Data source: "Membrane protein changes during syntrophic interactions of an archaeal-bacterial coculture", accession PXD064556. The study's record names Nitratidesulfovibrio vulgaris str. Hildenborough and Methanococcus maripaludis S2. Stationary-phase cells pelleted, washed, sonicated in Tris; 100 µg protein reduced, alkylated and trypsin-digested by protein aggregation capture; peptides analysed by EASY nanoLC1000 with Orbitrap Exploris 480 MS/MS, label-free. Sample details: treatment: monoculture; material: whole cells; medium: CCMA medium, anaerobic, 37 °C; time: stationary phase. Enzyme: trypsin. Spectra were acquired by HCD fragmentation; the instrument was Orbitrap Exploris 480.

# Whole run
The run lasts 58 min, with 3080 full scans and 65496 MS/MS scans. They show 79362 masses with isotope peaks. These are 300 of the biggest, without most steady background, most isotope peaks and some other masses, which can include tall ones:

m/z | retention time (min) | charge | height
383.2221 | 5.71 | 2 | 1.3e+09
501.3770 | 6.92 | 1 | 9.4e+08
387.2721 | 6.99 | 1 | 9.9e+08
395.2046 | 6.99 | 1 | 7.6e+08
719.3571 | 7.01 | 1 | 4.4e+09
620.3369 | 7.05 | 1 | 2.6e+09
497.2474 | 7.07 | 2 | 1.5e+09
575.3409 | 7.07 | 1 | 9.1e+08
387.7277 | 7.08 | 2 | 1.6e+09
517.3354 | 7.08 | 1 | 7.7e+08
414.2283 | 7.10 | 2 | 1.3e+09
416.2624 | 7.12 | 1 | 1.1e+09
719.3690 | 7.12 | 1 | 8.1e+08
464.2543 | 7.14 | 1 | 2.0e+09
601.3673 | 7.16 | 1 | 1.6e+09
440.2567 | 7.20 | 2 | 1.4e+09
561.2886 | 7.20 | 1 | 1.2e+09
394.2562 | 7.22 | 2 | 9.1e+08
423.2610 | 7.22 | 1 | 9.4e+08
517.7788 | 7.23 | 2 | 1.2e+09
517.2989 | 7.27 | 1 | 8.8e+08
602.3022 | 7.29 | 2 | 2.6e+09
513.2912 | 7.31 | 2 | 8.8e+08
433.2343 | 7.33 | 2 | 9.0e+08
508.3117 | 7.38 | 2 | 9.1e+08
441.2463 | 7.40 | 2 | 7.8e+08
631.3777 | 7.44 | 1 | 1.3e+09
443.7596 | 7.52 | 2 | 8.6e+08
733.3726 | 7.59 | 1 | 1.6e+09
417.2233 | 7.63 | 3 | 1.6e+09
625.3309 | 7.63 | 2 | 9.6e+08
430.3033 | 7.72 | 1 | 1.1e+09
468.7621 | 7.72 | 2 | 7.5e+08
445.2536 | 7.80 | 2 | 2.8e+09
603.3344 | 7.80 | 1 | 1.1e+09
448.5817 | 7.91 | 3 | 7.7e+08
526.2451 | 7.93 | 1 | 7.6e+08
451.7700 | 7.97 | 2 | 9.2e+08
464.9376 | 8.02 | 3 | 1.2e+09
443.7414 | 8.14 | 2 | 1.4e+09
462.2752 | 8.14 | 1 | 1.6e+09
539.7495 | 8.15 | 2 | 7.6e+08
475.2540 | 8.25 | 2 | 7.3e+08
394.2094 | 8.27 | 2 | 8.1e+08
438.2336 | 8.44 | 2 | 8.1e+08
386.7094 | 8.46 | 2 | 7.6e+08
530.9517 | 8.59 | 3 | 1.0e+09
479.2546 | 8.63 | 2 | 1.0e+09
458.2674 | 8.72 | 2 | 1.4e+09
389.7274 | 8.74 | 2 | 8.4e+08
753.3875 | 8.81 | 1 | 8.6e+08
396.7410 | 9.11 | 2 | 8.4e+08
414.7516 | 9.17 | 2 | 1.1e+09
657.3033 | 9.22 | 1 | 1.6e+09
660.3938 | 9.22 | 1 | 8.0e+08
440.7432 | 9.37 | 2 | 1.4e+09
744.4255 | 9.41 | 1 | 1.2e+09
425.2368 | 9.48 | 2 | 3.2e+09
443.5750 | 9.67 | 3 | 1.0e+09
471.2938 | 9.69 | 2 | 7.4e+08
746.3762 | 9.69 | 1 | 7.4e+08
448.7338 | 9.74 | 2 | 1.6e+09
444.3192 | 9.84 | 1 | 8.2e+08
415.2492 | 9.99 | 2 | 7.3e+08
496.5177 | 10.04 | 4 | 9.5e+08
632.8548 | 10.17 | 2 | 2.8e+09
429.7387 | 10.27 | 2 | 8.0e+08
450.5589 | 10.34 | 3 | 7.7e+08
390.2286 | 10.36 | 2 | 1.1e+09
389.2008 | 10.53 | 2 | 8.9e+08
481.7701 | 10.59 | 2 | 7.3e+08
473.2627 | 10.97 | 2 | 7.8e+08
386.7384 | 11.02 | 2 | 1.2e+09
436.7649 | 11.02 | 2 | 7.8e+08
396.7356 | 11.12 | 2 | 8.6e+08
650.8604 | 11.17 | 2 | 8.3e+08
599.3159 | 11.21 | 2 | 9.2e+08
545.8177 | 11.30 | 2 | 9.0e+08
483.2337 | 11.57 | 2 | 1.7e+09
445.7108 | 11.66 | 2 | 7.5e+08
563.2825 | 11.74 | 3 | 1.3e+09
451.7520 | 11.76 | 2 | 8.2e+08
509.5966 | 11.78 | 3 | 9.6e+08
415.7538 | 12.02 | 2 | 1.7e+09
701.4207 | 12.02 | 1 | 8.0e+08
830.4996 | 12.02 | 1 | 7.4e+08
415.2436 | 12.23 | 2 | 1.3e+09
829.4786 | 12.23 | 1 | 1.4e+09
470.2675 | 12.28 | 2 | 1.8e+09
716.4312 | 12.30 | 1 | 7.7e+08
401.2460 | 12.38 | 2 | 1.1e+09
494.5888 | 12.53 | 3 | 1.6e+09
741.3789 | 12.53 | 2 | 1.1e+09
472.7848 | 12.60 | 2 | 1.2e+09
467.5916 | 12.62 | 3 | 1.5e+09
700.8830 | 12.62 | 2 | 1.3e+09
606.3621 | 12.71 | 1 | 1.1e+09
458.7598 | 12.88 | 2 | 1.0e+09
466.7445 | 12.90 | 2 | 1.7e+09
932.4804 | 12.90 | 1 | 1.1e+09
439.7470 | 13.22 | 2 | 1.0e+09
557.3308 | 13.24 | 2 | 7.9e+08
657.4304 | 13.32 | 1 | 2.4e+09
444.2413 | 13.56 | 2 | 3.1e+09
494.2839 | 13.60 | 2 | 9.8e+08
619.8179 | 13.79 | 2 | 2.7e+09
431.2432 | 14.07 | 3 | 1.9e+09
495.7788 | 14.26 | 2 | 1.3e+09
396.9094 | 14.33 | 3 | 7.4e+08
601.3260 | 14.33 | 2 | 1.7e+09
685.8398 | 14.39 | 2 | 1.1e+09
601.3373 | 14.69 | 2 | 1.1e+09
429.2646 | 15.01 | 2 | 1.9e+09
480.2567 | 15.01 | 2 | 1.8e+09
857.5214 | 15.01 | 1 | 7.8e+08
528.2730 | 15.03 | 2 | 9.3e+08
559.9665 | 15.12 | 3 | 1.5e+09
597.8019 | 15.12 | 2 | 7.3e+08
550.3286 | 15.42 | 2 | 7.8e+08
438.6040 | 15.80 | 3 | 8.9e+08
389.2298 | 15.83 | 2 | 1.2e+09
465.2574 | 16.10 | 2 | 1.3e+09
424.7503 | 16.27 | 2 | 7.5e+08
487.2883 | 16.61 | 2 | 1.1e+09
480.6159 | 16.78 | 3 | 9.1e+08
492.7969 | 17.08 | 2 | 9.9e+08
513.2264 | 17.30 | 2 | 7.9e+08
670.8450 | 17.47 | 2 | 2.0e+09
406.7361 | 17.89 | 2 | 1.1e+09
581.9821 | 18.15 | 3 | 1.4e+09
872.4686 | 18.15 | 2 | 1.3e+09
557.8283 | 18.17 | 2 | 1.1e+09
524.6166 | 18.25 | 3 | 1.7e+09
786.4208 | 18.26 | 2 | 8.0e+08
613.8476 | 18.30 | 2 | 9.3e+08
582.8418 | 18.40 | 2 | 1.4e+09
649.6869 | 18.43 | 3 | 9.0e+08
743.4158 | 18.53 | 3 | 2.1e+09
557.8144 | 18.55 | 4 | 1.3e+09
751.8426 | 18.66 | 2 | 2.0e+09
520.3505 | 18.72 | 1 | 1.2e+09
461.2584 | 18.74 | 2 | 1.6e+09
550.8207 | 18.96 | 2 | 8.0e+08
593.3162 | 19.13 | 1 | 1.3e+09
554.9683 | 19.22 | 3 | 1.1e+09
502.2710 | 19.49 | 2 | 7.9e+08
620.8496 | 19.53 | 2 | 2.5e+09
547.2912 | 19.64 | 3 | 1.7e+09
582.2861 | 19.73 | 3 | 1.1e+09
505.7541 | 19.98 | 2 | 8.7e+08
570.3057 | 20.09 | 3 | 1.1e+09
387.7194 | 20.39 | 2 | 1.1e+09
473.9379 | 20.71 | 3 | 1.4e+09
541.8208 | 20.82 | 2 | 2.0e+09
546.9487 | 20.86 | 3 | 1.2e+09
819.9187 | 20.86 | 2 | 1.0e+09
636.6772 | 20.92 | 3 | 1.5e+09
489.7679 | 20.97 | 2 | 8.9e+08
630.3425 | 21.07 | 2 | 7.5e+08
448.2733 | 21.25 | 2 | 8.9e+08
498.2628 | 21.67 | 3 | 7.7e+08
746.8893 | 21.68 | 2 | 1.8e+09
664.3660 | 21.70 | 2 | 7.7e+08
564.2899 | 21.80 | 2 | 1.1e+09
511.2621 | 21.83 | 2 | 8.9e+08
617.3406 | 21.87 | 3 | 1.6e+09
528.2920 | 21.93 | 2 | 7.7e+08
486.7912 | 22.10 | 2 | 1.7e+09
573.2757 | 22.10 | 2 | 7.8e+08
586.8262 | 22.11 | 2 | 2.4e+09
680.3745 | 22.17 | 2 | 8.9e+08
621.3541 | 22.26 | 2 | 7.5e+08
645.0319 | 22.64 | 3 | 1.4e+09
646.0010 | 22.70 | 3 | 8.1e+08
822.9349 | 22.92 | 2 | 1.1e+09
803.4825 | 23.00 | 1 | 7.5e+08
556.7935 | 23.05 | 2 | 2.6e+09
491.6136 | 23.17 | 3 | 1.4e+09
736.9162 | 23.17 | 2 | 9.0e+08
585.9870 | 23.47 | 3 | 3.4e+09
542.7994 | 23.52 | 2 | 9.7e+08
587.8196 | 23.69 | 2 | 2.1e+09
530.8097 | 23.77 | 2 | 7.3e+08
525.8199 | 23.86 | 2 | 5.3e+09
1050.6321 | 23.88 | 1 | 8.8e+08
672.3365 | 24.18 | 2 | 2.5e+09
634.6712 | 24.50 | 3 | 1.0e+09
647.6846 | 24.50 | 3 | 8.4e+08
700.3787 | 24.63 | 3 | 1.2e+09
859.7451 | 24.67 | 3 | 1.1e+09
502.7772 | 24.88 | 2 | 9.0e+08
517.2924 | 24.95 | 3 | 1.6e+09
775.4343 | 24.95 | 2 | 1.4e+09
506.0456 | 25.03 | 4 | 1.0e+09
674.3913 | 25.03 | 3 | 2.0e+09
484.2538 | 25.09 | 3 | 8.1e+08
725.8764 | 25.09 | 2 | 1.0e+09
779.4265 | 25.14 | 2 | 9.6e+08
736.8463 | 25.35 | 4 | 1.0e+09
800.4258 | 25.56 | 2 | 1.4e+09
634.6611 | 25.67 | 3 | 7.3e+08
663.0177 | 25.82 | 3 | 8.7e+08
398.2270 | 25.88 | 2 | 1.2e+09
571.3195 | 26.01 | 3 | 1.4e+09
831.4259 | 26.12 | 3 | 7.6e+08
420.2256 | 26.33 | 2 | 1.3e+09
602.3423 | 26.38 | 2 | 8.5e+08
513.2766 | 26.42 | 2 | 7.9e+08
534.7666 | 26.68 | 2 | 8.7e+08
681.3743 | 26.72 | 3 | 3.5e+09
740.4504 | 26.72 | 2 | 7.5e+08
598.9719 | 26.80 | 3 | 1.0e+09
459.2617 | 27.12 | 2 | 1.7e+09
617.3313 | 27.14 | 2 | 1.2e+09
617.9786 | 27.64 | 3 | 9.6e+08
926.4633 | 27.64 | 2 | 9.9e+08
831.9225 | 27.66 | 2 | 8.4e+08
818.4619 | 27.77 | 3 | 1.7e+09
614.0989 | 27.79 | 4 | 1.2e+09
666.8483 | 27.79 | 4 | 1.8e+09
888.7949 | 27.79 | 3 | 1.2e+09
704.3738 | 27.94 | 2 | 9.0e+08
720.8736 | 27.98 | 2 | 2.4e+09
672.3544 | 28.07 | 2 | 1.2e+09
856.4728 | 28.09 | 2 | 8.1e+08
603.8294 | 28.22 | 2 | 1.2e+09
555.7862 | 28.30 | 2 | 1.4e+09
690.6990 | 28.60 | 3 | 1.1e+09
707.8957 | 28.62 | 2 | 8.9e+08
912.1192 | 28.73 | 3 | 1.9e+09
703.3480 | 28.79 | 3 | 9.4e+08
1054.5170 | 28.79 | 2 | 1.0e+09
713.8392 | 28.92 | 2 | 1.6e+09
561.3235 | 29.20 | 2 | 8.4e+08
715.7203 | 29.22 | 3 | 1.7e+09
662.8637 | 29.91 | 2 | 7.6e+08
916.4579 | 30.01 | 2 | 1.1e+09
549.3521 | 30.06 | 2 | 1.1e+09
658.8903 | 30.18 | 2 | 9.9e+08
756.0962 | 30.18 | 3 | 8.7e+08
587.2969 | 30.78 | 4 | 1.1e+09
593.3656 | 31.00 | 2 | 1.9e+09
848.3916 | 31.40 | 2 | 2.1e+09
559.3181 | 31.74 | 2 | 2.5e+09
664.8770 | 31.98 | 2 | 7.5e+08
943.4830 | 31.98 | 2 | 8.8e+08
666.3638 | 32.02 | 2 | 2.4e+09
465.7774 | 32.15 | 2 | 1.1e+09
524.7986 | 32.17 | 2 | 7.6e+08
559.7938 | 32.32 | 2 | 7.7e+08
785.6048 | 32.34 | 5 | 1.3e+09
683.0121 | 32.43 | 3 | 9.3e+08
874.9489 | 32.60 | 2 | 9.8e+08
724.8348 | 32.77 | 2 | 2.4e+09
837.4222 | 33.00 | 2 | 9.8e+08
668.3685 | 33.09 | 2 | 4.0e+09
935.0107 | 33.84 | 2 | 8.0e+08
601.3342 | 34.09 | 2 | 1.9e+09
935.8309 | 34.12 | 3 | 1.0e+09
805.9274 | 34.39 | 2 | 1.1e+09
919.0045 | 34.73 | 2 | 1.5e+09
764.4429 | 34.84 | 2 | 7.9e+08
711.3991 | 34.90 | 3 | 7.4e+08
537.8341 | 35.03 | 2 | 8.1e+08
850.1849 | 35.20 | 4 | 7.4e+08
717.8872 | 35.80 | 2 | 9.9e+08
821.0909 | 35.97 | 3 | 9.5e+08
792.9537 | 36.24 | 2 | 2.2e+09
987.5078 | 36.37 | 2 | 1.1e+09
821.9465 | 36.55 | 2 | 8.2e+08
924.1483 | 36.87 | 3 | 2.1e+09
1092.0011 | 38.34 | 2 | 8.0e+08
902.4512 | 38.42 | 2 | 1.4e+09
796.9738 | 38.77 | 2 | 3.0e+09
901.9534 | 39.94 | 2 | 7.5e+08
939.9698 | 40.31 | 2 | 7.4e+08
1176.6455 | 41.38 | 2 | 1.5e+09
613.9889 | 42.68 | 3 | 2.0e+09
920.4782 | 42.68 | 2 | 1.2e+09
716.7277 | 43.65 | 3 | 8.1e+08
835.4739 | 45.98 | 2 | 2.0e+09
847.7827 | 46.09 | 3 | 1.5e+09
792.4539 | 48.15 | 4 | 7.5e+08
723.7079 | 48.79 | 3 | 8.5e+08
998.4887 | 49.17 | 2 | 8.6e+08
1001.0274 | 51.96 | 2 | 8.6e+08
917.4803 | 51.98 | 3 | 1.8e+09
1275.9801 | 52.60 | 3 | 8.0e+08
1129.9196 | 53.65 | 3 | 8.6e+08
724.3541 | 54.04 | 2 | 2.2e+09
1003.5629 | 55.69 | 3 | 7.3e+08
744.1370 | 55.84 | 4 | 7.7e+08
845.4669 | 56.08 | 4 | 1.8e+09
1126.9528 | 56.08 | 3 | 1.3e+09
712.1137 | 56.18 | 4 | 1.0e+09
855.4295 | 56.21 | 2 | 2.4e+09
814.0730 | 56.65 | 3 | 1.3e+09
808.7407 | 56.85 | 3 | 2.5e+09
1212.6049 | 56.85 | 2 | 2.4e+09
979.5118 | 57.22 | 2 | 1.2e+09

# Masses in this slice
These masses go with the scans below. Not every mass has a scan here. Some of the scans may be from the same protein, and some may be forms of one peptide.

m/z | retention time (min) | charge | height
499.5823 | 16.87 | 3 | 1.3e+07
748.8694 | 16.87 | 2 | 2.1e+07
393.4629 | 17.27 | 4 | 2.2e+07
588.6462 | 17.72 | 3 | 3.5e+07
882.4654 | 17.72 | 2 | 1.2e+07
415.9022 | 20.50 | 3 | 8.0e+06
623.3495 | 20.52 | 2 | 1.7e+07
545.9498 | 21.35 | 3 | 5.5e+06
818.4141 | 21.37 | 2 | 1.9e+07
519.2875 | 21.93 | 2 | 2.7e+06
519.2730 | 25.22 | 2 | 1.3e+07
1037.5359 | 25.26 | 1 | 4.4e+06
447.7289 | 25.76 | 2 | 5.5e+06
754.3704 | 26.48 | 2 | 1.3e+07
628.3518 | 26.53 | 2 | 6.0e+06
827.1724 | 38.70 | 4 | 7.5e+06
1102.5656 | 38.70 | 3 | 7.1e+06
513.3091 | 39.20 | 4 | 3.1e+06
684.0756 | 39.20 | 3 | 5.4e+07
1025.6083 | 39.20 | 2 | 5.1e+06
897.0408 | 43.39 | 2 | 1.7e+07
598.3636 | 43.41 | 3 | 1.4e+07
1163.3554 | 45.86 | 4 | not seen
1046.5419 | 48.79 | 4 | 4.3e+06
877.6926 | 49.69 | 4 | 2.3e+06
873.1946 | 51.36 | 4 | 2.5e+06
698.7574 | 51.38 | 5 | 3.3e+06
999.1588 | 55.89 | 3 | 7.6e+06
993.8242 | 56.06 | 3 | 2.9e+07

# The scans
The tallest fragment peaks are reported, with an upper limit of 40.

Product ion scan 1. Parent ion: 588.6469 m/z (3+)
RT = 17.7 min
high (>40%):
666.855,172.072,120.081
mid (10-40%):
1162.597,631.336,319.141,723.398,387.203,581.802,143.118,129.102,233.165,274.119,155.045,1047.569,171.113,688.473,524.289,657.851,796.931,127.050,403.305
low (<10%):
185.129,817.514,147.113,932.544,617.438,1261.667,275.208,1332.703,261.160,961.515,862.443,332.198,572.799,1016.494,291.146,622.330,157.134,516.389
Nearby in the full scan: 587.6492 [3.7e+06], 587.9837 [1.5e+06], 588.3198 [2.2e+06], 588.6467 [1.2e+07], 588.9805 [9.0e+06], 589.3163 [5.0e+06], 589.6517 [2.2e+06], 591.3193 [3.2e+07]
Annotated peaks:
120.081  Imm-F
129.102  y1-H2O
143.118  int(AV-CO)
147.113  y1
155.045  b2-NH3
157.134  int(IA-CO)
171.113  int(AV)
172.072  b2
185.129  int(IA)
233.165  int(FI-CO)
261.160  int(FI)
275.208  y2
291.146  a3
319.141  b3
332.198  int(FIA)
403.305  y3
516.389  y4
524.289  y9(2+)
572.799  y10-H2O(2+)
581.802  y10(2+)
617.438  y5
622.330  y11-H2O(2+)
631.336  y11(2+)
657.851  y12-H2O(2+)
666.855  y12(2+)
688.473  y6
723.398  y13(2+)
796.931  y14(2+)
817.514  y7
932.544  y8
1047.569  y9
1162.597  y10
1261.667  y11
1332.703  y12
Assignment: GNFIAVDDDEATIKKK 0.99

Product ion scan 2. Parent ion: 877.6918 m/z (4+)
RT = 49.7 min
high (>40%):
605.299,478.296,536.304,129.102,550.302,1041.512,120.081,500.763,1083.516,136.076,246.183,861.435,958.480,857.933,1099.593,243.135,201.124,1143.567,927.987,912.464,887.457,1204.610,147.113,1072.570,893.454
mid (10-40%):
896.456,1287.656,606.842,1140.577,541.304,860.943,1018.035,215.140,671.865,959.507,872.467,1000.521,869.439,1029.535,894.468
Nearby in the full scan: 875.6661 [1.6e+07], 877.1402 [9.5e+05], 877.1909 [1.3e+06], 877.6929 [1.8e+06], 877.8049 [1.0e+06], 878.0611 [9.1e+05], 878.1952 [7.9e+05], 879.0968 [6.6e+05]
Annotated peaks:
120.081  Imm-F
129.102  y1-H2O
136.076  Imm-Y
147.113  y1
215.140  int(LE-CO)
243.135  int(LE)
246.183  y2
500.763  b9(2+)
541.304  b10-H2O(2+)
550.302  b10(2+)
605.299  y5
606.842  b11(2+)
857.933  y15(2+)
860.943  b15(2+)
869.439  b8-H2O
887.457  b16-H2O(2+)
893.454  y16(2+)
894.468  y8-H2O
896.456  b16(2+)
912.464  y8
1000.521  b9
1041.512  y9
1099.593  b10
1140.577  y10
1287.656  y11
Assignment: RPEKFGGDLVLESYEALENAFVEGLHPM(+15.99)DVK at M+2 0.70; alternatively RPEKFGGDLVLESYEALENAFVEGLHP(+15.99)MDVK at M+2 0.15
Same sequence; the site is what is uncertain.

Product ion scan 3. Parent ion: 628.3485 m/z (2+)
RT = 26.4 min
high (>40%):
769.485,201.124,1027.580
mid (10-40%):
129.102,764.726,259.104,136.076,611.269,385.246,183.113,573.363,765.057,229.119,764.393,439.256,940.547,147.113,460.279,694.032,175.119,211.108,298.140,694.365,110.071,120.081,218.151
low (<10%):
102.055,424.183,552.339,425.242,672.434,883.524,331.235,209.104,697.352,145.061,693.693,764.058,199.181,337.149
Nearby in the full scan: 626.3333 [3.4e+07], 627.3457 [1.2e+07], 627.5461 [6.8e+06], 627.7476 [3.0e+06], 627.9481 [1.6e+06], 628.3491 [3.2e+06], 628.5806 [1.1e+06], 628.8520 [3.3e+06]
Annotated peaks:
102.055  a1
129.102  y1-H2O
145.061  int(SG)
147.113  y1
201.124  a2
211.108  b2-H2O
218.151  y2
229.119  b2
259.104  int(SGN)
298.140  b3-H2O
331.235  y3
385.246  y7(2+)
439.256  int(PVLE)
460.279  y4
552.339  int(PVLEI)
573.363  y5
672.434  y6
769.485  y7
883.524  y8
940.547  y9
1027.580  y10
Assignment: EVSGNPVLEIAK 0.99

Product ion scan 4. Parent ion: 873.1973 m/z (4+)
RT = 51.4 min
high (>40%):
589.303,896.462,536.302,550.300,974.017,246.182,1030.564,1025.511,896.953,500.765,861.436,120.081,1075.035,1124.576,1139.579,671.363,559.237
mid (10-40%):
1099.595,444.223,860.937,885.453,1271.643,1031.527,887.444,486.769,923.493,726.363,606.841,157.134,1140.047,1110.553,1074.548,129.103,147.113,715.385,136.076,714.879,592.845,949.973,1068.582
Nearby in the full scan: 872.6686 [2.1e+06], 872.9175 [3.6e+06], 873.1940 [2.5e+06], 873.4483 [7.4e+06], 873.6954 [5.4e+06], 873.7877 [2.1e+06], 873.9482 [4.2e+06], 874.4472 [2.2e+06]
Annotated peaks:
120.081  Imm-F
129.103  y1-H2O
136.076  Imm-Y
147.113  y1
246.182  y2
444.223  b8(2+)
500.765  b9(2+)
550.300  b10(2+)
589.303  y5
606.841  b11(2+)
671.363  b12(2+)
714.879  b13(2+)
715.385  b6
726.363  y6
860.937  b15(2+)
861.436  b15(2+) isotope
885.453  y16(2+)
887.444  b8
896.462  y8
949.973  y17(2+)
1025.511  y9
1099.595  b10
1124.576  y10
1271.643  y11
Assignment: RPEKFGGDLVLESYEALENAFVEGLHPMDVK 0.99

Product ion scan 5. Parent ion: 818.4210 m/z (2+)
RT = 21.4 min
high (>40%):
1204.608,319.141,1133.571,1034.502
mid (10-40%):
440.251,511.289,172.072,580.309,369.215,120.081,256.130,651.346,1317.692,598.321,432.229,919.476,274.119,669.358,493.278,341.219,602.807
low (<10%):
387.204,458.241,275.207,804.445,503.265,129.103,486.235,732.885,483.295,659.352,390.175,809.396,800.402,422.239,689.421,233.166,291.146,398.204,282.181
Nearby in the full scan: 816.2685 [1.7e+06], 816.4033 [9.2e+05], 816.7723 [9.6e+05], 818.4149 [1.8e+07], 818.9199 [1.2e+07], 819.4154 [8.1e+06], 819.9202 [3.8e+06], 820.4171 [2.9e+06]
Compared with scan 1, the neutral mass is about 128.09 Da lighter. The peaks in common include that scan's b2, b3 and y2. Shifted by that mass: scan 1's y7 to 689.421 (y6 here), y8 to 804.445 (y7 here), y9 to 919.476 (y8 here), y10 to 1034.502 (y9 here), y11 to 1133.571 (y10 here).
Annotated peaks:
120.081  Imm-F
129.103  y1-H2O
172.072  b2
275.207  y2
291.146  a3
319.141  b3
432.229  b4
486.235  b5-NH3
503.265  b5
602.807  y11(2+)
659.352  y12(2+)
689.421  y6
732.885  y13(2+)
804.445  y7
919.476  y8
1034.502  y9
1133.571  y10
1204.608  y11
1317.692  y12
Assignment: GNFIAVDDDEATIKK 0.99

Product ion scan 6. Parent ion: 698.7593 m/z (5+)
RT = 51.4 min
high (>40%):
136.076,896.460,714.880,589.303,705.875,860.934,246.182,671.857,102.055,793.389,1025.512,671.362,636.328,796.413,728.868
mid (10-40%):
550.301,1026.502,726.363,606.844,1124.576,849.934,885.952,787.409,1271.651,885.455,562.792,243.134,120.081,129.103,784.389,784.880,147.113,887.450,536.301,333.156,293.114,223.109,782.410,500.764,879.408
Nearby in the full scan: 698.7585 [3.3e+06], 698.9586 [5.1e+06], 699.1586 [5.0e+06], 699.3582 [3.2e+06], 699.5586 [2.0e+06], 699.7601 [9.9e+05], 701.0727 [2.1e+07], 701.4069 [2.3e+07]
The same neutral mass as scan 4, at another charge and at about the same time. Recurring here: that scan's y2, y5, y6, y8, y9, y10, y11 and y16(2+).
Annotated peaks:
102.055  Imm-E
120.081  Imm-F
129.103  y1-H2O
136.076  Imm-Y
147.113  y1
243.134  int(LE)
246.182  y2
293.114  int(YE)
333.156  int(NAF)
500.764  b9(2+)
550.301  b10(2+)
562.792  y10(2+)
589.303  y5
606.844  b11(2+)
636.328  y11(2+)
671.362  b12(2+)
705.875  b13-H2O(2+)
714.880  b13(2+)
726.363  y6
728.868  y13(2+)
784.389  y14-H2O(2+)
784.880  y14-NH3(2+)
787.409  b14-H2O(2+)
793.389  y14(2+)
796.413  b14(2+)
849.934  y15(2+)
860.934  b15(2+)
885.455  y16(2+)
885.952  y16(2+) isotope
887.450  b8
896.460  y8
1025.512  y9
1124.576  y10
1271.651  y11
Assignment: RPEKFGGDLVLESYEALENAFVEGLHPMDVK 0.98

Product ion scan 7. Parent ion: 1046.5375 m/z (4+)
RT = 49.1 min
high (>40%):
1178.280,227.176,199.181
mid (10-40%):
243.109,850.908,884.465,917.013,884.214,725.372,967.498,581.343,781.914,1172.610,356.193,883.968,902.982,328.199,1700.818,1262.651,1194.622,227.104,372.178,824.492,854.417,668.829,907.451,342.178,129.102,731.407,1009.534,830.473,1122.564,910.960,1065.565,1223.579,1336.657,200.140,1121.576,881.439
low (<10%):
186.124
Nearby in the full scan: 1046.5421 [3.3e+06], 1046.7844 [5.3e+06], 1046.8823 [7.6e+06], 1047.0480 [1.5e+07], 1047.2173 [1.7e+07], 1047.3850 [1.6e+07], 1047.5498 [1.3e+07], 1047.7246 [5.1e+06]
Annotated peaks: -
Assignment: unidentified

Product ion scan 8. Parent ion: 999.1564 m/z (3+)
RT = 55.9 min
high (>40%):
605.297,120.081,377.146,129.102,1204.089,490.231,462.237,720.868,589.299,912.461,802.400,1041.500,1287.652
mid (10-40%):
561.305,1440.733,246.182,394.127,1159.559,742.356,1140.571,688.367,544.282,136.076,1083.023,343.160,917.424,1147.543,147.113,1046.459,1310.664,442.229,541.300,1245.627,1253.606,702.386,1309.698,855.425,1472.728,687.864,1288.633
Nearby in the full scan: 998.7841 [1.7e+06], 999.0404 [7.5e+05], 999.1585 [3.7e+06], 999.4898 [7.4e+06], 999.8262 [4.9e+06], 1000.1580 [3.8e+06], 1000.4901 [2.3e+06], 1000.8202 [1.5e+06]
Annotated peaks:
120.081  Imm-F
129.102  y1-H2O
136.076  Imm-Y
147.113  y1
246.182  y2
343.160  int(GGDL)
377.146  b4
462.237  a5
490.231  b5
541.300  y5-CH4SO
561.305  a6
589.299  b6
605.297  y5
702.386  b7
742.356  y6
855.425  y7
912.461  y8
1041.500  y9
1083.023  y19(2+)
1140.571  y10
1147.543  y20(2+)
1204.089  y21(2+)
1253.606  y22(2+)
1287.652  y11
1472.728  y13
Assignment: FGGDLVLESYEALENAFVEGLHPM(+15.99)DVK 0.99

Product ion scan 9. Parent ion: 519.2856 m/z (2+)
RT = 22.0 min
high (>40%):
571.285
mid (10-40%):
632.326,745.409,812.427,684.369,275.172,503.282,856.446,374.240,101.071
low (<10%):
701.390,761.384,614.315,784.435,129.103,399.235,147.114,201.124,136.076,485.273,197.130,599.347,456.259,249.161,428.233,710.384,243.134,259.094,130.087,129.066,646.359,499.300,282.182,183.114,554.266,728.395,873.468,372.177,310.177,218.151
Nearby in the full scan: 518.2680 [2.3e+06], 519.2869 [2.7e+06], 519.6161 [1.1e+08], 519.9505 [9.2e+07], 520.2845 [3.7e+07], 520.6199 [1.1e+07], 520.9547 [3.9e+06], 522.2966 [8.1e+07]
Annotated peaks: -
Assignment: no confident match
A peptide near this m/z would explain some peaks: RLEGDLQIEEVGAK (3+), giving y1 147.114, y2 218.151, y3 275.172, y4 374.240, b3 399.235, b4 456.259, y5 503.282, b5 571.285, y6 632.326, b6 684.369, y7 745.409, b7 812.427, y8 873.468

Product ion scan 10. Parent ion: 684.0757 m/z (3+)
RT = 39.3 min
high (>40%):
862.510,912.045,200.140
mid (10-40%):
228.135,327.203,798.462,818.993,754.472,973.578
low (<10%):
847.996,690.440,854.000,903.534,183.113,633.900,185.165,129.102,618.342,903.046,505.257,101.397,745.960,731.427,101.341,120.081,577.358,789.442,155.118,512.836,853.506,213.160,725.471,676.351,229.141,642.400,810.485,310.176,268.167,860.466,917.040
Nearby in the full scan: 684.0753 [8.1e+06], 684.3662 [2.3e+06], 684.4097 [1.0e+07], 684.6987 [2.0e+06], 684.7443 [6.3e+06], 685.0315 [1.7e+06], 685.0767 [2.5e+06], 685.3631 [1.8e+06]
Annotated peaks:
129.102  y1-H2O
200.140  a2
228.135  b2
310.176  b3-NH3
327.203  b3
512.836  y8(2+)
577.358  y9(2+)
633.900  y10(2+)
642.400  y5
690.440  y11(2+)
745.960  y12-NH3(2+)
754.472  y12(2+)
810.485  y13-NH3(2+)
818.993  y13(2+)
853.506  y14-H2O(2+)
854.000  y14-NH3(2+)
862.510  y14(2+)
903.046  y15-H2O(2+)
903.534  y15-NH3(2+)
912.045  y15(2+)
Assignment: NLVSEQLIEILRPIREK 0.99
Probable second peptide in the scan: VIGYKEMGLEAELIQMAR (3+), giving b2 213.160, y4 505.257, y5 618.342, y6 731.427, y7 860.466

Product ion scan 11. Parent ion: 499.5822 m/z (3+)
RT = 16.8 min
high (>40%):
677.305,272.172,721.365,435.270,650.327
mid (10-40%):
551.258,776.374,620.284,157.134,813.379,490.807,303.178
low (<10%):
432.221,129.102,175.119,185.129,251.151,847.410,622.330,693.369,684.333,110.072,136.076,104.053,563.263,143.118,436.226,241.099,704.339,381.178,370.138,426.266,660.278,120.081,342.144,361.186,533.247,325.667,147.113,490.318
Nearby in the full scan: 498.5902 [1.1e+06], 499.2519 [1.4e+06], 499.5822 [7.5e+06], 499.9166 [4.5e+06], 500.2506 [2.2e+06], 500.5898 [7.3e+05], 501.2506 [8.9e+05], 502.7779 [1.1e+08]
Annotated peaks:
104.053  Imm-M
110.072  Imm-H
175.119  y1
251.151  b2
303.178  y2
325.667  b6(2+)
361.186  b7(2+)
432.221  y3
533.247  b5-H2O
551.258  b5
563.263  y4
620.284  y5
622.330  a6
650.327  b6
660.278  y6-NH3
677.305  y6
693.369  a7
704.339  b7-NH3
721.365  b7
776.374  y7
847.410  y8
Assignment: HLNADVAVGGMEQR 0.99

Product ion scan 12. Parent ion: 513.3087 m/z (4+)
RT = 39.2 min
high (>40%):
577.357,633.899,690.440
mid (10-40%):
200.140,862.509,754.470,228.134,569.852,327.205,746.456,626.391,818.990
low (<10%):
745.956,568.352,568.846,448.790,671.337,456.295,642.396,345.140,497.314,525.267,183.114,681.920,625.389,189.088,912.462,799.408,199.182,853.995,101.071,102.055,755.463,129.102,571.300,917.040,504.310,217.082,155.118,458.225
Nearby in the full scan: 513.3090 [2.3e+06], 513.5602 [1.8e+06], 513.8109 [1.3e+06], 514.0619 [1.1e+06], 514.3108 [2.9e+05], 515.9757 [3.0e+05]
Same neutral mass as scan 10, at another charge and at about the same time. Recurring here: that scan's b3, y5, y9(2+), y10(2+), y11(2+), y12(2+), y13(2+) and y14(2+).
Annotated peaks:
101.071  Imm-Q
102.055  Imm-E
129.102  y1-H2O
189.088  int(SE-CO)
200.140  a2
217.082  int(SE)
228.134  b2
327.205  b3
345.140  int(SEQ)
456.295  y7(2+)
458.225  int(SEQL)
525.267  b5-H2O
568.352  y9-H2O(2+)
568.846  y9-NH3(2+)
577.357  y9(2+)
625.389  y10-NH3(2+)
633.899  y10(2+)
642.396  y5
671.337  b6
690.440  y11(2+)
745.956  y12-NH3(2+)
746.456  y12-NH3(2+) isotope
754.470  y12(2+)
818.990  y13(2+)
853.995  y14-NH3(2+)
862.509  y14(2+)
Assignment: NLVSEQLIEILRPIREK 0.99

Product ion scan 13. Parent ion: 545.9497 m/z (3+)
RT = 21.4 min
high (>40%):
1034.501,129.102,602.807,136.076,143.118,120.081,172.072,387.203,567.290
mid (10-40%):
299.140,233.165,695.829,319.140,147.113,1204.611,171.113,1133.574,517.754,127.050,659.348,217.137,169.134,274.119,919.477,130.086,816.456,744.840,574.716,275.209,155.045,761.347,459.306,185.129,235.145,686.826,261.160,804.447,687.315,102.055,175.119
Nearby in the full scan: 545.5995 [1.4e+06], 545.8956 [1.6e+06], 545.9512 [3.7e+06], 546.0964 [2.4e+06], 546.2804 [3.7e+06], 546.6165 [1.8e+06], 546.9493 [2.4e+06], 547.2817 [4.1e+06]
Same neutral mass as scan 5, in a different charge state and at about the same time. The peaks in common include that scan's y2, y7, y8, y9, y10, y11, y11(2+) and y12(2+).
Annotated peaks:
102.055  Imm-E
120.081  Imm-F
129.102  y1-H2O
130.086  y1-NH3
143.118  int(AV-CO)
147.113  y1
155.045  b2-NH3
171.113  int(AV)
172.072  b2
185.129  int(IA)
233.165  int(FI-CO)
261.160  int(FI)
275.209  y2
319.140  b3
517.754  y9(2+)
567.290  y10(2+)
602.807  y11(2+)
659.348  y12(2+)
804.447  y7
919.477  y8
1034.501  y9
1133.574  y10
1204.611  y11
Assignment: GNFIAVDDDEATIKK 0.99

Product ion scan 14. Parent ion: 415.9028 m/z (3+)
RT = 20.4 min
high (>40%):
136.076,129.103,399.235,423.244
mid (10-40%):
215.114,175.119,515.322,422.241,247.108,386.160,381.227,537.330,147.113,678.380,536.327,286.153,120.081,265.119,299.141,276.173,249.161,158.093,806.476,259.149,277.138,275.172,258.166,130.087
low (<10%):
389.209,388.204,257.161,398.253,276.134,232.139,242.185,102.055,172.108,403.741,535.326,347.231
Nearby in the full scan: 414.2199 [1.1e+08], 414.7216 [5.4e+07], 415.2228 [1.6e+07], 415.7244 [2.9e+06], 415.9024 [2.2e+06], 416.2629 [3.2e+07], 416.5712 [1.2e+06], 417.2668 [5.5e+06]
Annotated peaks:
129.103  y1-H2O
130.087  y1-NH3
136.076  Imm-Y
147.113  y1
249.161  y5-H2O(2+)
258.166  y5(2+)
299.141  a2
347.231  y3
403.741  y7(2+)
515.322  y5
678.380  y6
806.476  y7
Assignment: YYLKYPATVK 0.99

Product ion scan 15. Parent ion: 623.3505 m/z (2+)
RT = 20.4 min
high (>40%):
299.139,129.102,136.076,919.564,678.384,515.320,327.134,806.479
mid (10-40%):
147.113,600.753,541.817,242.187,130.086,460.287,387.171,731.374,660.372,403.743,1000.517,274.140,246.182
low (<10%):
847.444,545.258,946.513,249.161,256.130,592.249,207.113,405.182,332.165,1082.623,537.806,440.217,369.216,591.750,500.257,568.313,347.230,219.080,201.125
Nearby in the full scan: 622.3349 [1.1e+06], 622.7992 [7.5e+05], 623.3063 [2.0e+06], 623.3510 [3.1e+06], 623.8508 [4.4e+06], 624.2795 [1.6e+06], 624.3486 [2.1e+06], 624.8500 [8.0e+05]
Same neutral mass as scan 14, at another charge and at about the same time. Shared peaks include scan 14's y1, y3, y5, y6, y7 and y7(2+).
Annotated peaks:
129.102  y1-H2O
130.086  y1-NH3
136.076  Imm-Y
147.113  y1
201.125  int(TV)
242.187  int(LK)
246.182  y2
249.161  y5-H2O(2+)
299.139  a2
327.134  b2
347.230  y3
369.216  int(PATV)
403.743  y7(2+)
440.217  b3
460.287  y8(2+)
515.320  y5
541.817  y9(2+)
568.313  b4
660.372  y6-H2O
678.384  y6
731.374  b5
806.479  y7
919.564  y8
1000.517  b8
1082.623  y9
Assignment: YYLKYPATVK 0.99

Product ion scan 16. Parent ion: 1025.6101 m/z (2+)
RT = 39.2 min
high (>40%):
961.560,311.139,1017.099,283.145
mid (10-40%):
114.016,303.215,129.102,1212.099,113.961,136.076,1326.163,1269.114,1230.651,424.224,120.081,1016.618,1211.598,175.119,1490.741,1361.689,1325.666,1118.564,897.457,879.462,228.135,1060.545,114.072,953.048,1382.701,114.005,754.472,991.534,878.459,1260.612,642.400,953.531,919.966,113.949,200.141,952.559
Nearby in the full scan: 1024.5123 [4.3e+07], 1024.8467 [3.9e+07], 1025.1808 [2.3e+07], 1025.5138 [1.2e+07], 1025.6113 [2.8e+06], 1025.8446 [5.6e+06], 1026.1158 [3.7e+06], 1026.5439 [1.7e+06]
Same neutral mass as scan 12, at another charge and at about the same time. Recurring here: that scan's b2, y5 and y12(2+).
Annotated peaks:
129.102  y1-H2O
200.141  a2
228.135  b2
642.400  y5
754.472  y12(2+)
952.559  b16(2+)
1016.618  precursor-H2O(2+)
1017.099  precursor-NH3(2+)
Assignment: NLVSEQLIEILRPIREK 0.90
Probable second peptide in the scan: VIGYKEMGLEAELIQMAR (2+), giving y1 175.119, b9 991.534, y9 1060.545, y11 1230.651, y12 1361.689, y13 1490.741

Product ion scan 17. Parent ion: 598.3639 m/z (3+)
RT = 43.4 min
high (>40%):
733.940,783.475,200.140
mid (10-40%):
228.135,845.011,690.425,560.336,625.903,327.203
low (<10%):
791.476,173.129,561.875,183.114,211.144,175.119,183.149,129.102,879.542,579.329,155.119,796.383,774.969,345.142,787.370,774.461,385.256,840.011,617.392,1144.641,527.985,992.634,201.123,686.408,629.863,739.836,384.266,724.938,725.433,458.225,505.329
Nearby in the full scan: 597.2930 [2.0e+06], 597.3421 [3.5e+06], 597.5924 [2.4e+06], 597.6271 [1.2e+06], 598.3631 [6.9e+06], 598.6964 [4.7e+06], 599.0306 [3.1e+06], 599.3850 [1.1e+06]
Against scan 10, the neutral mass is about 257.14 Da lighter. Recurring here: that scan's b2 and b3. Moved by the same mass, divided by the ion's charge: scan 10's y5 to 385.256 (y3 here), y8(2+) to 384.266 (y6(2+) here), y10(2+) to 505.329 (y8(2+) here), y11(2+) to 561.875 (y9(2+) here), y12(2+) to 625.903 (y10(2+) here).
Annotated peaks:
175.119  y1
183.149  int(PI-CO)
200.140  a2
211.144  int(PI)
228.135  b2
327.203  b3
345.142  int(SEQ)
384.266  y6(2+)
385.256  y3
458.225  int(SEQL)
505.329  y8(2+)
561.875  y9(2+)
617.392  y10-NH3(2+)
625.903  y10(2+)
690.425  y11(2+)
724.938  y12-H2O(2+)
725.433  y12-NH3(2+)
733.940  y12(2+)
783.475  y13(2+)
840.011  y14(2+)
879.542  y7-NH3
992.634  y8-NH3
Assignment: NLVSEQLIEILRPIR 0.99

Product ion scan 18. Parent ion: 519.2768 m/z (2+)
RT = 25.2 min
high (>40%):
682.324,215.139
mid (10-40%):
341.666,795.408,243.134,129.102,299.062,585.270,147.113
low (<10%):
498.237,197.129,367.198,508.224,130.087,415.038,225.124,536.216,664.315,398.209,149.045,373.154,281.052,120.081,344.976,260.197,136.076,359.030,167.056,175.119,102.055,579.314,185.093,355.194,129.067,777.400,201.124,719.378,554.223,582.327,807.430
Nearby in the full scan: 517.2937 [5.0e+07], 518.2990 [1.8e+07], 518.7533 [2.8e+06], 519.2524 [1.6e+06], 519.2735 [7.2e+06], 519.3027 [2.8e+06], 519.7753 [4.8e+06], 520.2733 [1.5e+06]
Annotated peaks:
102.055  a1
129.102  y1-H2O
130.087  y1-NH3
136.076  Imm-Y
147.113  y1
185.093  int(PS)
215.139  a2
225.124  b2-H2O
243.134  b2
341.666  y6(2+)
367.198  y3
373.154  int(PSMG)
398.209  y7(2+)
498.237  y4
536.216  int(PSMGY)
585.270  y5
664.315  y6-H2O
682.324  y6
777.400  y7-H2O
795.408  y7
Assignment: EILPSMGYK 0.90

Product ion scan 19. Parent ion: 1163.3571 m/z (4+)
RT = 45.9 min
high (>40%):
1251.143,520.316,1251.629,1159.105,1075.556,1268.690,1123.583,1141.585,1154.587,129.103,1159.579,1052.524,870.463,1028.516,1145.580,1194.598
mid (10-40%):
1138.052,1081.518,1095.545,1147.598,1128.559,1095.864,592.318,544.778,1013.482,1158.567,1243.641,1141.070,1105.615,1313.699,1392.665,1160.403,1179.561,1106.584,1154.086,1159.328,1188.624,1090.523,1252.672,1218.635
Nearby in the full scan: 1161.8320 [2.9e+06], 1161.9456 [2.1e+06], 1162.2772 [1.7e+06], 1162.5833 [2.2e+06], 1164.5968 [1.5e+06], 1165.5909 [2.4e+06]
Annotated peaks: -
Assignment: no confident match

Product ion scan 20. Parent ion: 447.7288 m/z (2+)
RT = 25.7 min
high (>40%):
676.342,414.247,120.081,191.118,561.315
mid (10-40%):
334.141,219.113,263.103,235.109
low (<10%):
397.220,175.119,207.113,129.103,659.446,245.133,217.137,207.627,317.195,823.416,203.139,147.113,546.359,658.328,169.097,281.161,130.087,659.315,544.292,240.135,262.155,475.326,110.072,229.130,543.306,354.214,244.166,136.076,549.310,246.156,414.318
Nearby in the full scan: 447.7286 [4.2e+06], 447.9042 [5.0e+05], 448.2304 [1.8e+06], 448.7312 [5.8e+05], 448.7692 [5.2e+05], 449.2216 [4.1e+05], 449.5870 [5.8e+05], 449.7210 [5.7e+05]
Annotated peaks:
120.081  Imm-F
169.097  int(PA)
175.119  y1
191.118  a2
207.627  y4(2+)
219.113  b2
229.130  y2-NH3
235.109  int(FD-CO)
240.135  int(PAA)
246.156  y2
263.103  int(FD)
281.161  y5(2+)
317.195  y3
334.141  b3
397.220  y4-NH3
414.247  y4
544.292  y5-NH3
561.315  y5
658.328  y6-H2O
659.315  y6-NH3
676.342  y6
823.416  y7
Assignment: AFDFPAAR 0.99

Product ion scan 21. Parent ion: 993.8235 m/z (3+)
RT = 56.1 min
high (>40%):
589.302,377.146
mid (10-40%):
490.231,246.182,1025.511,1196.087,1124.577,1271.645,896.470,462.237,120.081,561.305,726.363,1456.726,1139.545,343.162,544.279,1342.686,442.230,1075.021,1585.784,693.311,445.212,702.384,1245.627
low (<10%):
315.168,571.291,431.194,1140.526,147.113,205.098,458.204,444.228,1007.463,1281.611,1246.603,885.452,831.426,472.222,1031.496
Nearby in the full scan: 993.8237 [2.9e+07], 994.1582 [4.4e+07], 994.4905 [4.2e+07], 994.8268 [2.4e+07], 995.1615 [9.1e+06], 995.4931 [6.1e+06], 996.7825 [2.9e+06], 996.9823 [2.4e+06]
Relative to scan 8, the neutral mass is about 16.00 Da lighter. Recurring here: scan 8's b4, b5, b6, b7, y1 and y2. Moved by the same mass: scan 8's y6 to 726.363, y8 to 896.470, y9 to 1025.511, y10 to 1124.577, y11 to 1271.645.
Annotated peaks:
120.081  Imm-F
147.113  y1
205.098  b2
246.182  y2
343.162  int(GGDL)
377.146  b4
462.237  a5
472.222  b5-H2O
490.231  b5
561.305  a6
571.291  b6-H2O
589.302  b6
702.384  b7
726.363  y6
831.426  b8
885.452  y16(2+)
896.470  y8
1025.511  y9
1031.496  y18(2+)
1075.021  y19(2+)
1124.577  y10
1139.545  y20(2+)
1196.087  b22(2+)
1245.627  y22(2+)
1271.645  y11
1281.611  b12
1342.686  y12
1456.726  y13
1585.784  y14
Assignment: FGGDLVLESYEALENAFVEGLHPMDVK 0.99

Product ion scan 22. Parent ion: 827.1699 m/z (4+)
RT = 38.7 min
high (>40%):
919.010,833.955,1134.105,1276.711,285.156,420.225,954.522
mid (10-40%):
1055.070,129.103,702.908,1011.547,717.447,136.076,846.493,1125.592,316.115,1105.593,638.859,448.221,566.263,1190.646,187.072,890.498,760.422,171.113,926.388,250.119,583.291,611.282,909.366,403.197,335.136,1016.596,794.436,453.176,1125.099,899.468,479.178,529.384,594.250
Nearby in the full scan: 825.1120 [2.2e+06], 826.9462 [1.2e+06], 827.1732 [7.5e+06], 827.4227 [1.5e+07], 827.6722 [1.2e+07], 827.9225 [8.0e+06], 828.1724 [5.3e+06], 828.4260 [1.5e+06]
Annotated peaks:
129.103  y1-H2O
136.076  Imm-Y
171.113  b2
187.072  int(GE)
285.156  b3
316.115  int(GEE)
335.136  int(GNY)
420.225  a4
448.221  b4
479.178  int(YGEE)
529.384  y4
583.291  a5
611.282  b5
638.859  y11(2+)
702.908  y12(2+)
717.447  y6
760.422  y13(2+)
833.955  y14(2+)
846.493  y7
890.498  y15(2+)
909.366  b8-NH3
919.010  y16(2+)
926.388  b8
954.522  y17(2+)
1011.547  y18(2+)
1016.596  y9
1055.070  y19(2+)
1105.593  y20(2+)
1125.099  y21-H2O(2+)
1125.592  y21-NH3(2+)
1134.105  y21(2+)
1190.646  y22(2+)
1276.711  y11
Assignment: LGNYYGEELGTSNAGIFDKPYGIEGMLLRK 0.99

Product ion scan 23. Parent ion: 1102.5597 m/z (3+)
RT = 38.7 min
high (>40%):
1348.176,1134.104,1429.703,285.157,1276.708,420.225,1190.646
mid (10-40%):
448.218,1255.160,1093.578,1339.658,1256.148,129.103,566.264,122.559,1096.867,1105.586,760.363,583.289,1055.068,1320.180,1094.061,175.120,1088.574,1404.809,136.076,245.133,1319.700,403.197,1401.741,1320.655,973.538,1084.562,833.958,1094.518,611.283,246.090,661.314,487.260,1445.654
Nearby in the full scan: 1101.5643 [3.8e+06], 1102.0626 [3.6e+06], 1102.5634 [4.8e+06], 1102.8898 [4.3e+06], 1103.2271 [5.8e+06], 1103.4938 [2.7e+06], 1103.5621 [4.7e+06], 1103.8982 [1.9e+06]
Same neutral mass as scan 22, in a different charge state and at about the same time. Shared peaks include that scan's b4, b5, y11, y14(2+), y19(2+), y20(2+), y21(2+) and y22(2+).
Annotated peaks:
129.103  y1-H2O
136.076  Imm-Y
245.133  int(ML)
285.157  b3
420.225  a4
448.218  b4
583.289  a5
611.283  b5
833.958  y14(2+)
1055.068  y19(2+)
1096.867  precursor-NH3(3+)
1105.586  y20(2+)
1134.104  y21(2+)
1190.646  y22(2+)
1255.160  y23(2+)
1276.708  y11
1319.700  y24(2+)
1339.658  y25-NH3(2+)
1348.176  y25(2+)
1404.809  y12
1429.703  y26(2+)
Assignment: LGNYYGEELGTSNAGIFDKPYGIEGMLLRK 0.90

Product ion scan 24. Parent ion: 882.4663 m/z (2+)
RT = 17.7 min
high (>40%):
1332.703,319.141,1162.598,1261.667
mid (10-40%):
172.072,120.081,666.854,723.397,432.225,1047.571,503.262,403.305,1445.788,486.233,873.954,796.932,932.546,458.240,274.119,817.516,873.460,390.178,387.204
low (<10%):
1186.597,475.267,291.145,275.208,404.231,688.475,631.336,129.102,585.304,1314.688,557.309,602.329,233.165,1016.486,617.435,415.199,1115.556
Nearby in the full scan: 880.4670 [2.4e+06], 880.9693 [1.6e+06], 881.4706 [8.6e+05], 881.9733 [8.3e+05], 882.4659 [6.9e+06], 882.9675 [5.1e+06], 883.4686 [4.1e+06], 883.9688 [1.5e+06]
The same neutral mass as scan 1, at another charge and at about the same time. The peaks in common include that scan's y9, y10, y11, y11(2+), y12, y12(2+), y13(2+) and y14(2+).
Annotated peaks:
120.081  Imm-F
129.102  y1-H2O
172.072  b2
275.208  y2
291.145  a3
319.141  b3
403.305  y3
404.231  a4
415.199  b4-NH3
432.225  b4
475.267  a5
486.233  b5-NH3
503.262  b5
585.304  b6-NH3
602.329  b6
617.435  y5
631.336  y11(2+)
666.854  y12(2+)
688.475  y6
723.397  y13(2+)
796.932  y14(2+)
817.516  y7
873.460  precursor-H2O(2+)
873.954  precursor-NH3(2+)
932.546  y8
1047.571  y9
1162.598  y10
1261.667  y11
1314.688  y12-H2O
1332.703  y12
1445.788  y13
Assignment: GNFIAVDDDEATIKKK 0.99

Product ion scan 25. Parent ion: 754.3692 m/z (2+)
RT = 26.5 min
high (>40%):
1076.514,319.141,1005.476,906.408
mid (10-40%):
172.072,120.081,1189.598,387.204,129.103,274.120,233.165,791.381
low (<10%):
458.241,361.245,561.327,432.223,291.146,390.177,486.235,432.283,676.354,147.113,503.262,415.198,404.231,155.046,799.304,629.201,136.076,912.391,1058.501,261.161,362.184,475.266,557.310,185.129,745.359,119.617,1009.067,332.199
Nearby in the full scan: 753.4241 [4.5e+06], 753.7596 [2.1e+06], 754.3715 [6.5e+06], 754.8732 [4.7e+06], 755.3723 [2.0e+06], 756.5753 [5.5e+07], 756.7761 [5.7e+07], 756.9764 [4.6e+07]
Compared with scan 13, the neutral mass is about 128.10 Da lighter. Shared peaks include that scan's b2, b3 and y1. Shifted by that mass: scan 13's y7 to 676.354 (y6 here), y8 to 791.381 (y7 here), y9 to 906.408 (y8 here), y10 to 1005.476 (y9 here), y11 to 1076.514 (y10 here).
Annotated peaks:
120.081  Imm-F
129.103  y1-H2O
147.113  y1
155.046  b2-NH3
172.072  b2
185.129  int(IA)
233.165  int(FI-CO)
261.161  int(FI)
291.146  a3
319.141  b3
332.199  int(FIA)
361.245  y3
404.231  a4
415.198  b4-NH3
432.223  b4
432.283  y4
475.266  a5
486.235  b5-NH3
503.262  b5
561.327  y5
676.354  y6
745.359  precursor-H2O(2+)
791.381  y7
906.408  y8
1005.476  y9
1058.501  y10-H2O
1076.514  y10
1189.598  y11
Assignment: GNFIAVDDDEATIK 0.99

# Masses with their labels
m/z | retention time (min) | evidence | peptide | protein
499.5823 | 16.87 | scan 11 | HLNADVAVGGMEQR | tyrS
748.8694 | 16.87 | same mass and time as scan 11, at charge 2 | HLNADVAVGGMEQR | tyrS
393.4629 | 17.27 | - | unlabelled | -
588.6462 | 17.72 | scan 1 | GNFIAVDDDEATIKKK | tyrS
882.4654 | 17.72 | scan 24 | GNFIAVDDDEATIKKK | tyrS
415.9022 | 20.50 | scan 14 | YYLKYPATVK | tyrS
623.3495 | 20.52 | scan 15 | YYLKYPATVK | tyrS
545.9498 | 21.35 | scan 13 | GNFIAVDDDEATIKK | tyrS
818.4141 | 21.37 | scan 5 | GNFIAVDDDEATIKK | tyrS
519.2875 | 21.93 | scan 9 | unlabelled | -
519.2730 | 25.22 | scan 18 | EILPSMGYK | tyrS
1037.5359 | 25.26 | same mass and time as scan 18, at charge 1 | EILPSMGYK | tyrS
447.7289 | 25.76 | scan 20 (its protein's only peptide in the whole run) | AFDFPAAR | ABC transporter, family 2 (Q6M0V3) (rests on one peptide)
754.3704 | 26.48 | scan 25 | GNFIAVDDDEATIK | tyrS
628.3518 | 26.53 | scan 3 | EVSGNPVLEIAK | tyrS
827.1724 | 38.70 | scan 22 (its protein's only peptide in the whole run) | LGNYYGEELGTSNAGIFDKPYGIEGMLLRK | Parallel beta-helix repeat protein (Q6LZ14) (rests on one peptide)
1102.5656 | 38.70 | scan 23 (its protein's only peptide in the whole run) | LGNYYGEELGTSNAGIFDKPYGIEGMLLRK | Parallel beta-helix repeat protein (Q6LZ14) (rests on one peptide)
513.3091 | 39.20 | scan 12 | NLVSEQLIEILRPIREK | tyrS
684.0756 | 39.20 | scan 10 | NLVSEQLIEILRPIREK | tyrS
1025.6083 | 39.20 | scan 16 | NLVSEQLIEILRPIREK | tyrS
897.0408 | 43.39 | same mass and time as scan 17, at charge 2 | NLVSEQLIEILRPIR | tyrS
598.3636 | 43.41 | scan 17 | NLVSEQLIEILRPIR | tyrS
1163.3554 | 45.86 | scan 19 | unlabelled | -
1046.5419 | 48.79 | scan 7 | unlabelled | -
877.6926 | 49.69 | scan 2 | RPEKFGGDLVLESYEALENAFVEGLHPM(+15.99)DVK at M+2 (site uncertain) | tyrS
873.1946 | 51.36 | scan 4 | RPEKFGGDLVLESYEALENAFVEGLHPMDVK | tyrS
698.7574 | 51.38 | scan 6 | RPEKFGGDLVLESYEALENAFVEGLHPMDVK | tyrS
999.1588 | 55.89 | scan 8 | FGGDLVLESYEALENAFVEGLHPM(+15.99)DVK | tyrS
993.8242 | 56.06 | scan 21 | FGGDLVLESYEALENAFVEGLHPMDVK | tyrS

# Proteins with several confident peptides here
- Scans 1, 2, 3, 4, 5, 6, 8, 10, 11, 12, 13, 14, 15, 16, 17, 18, 21, 24 and 25: 11 peptides of Tyrosine--tRNA ligase (tyrS, Q6M0K7). These scans cover residues 169-182, 190-198, 222-237 and 247-316 of its 319 residues.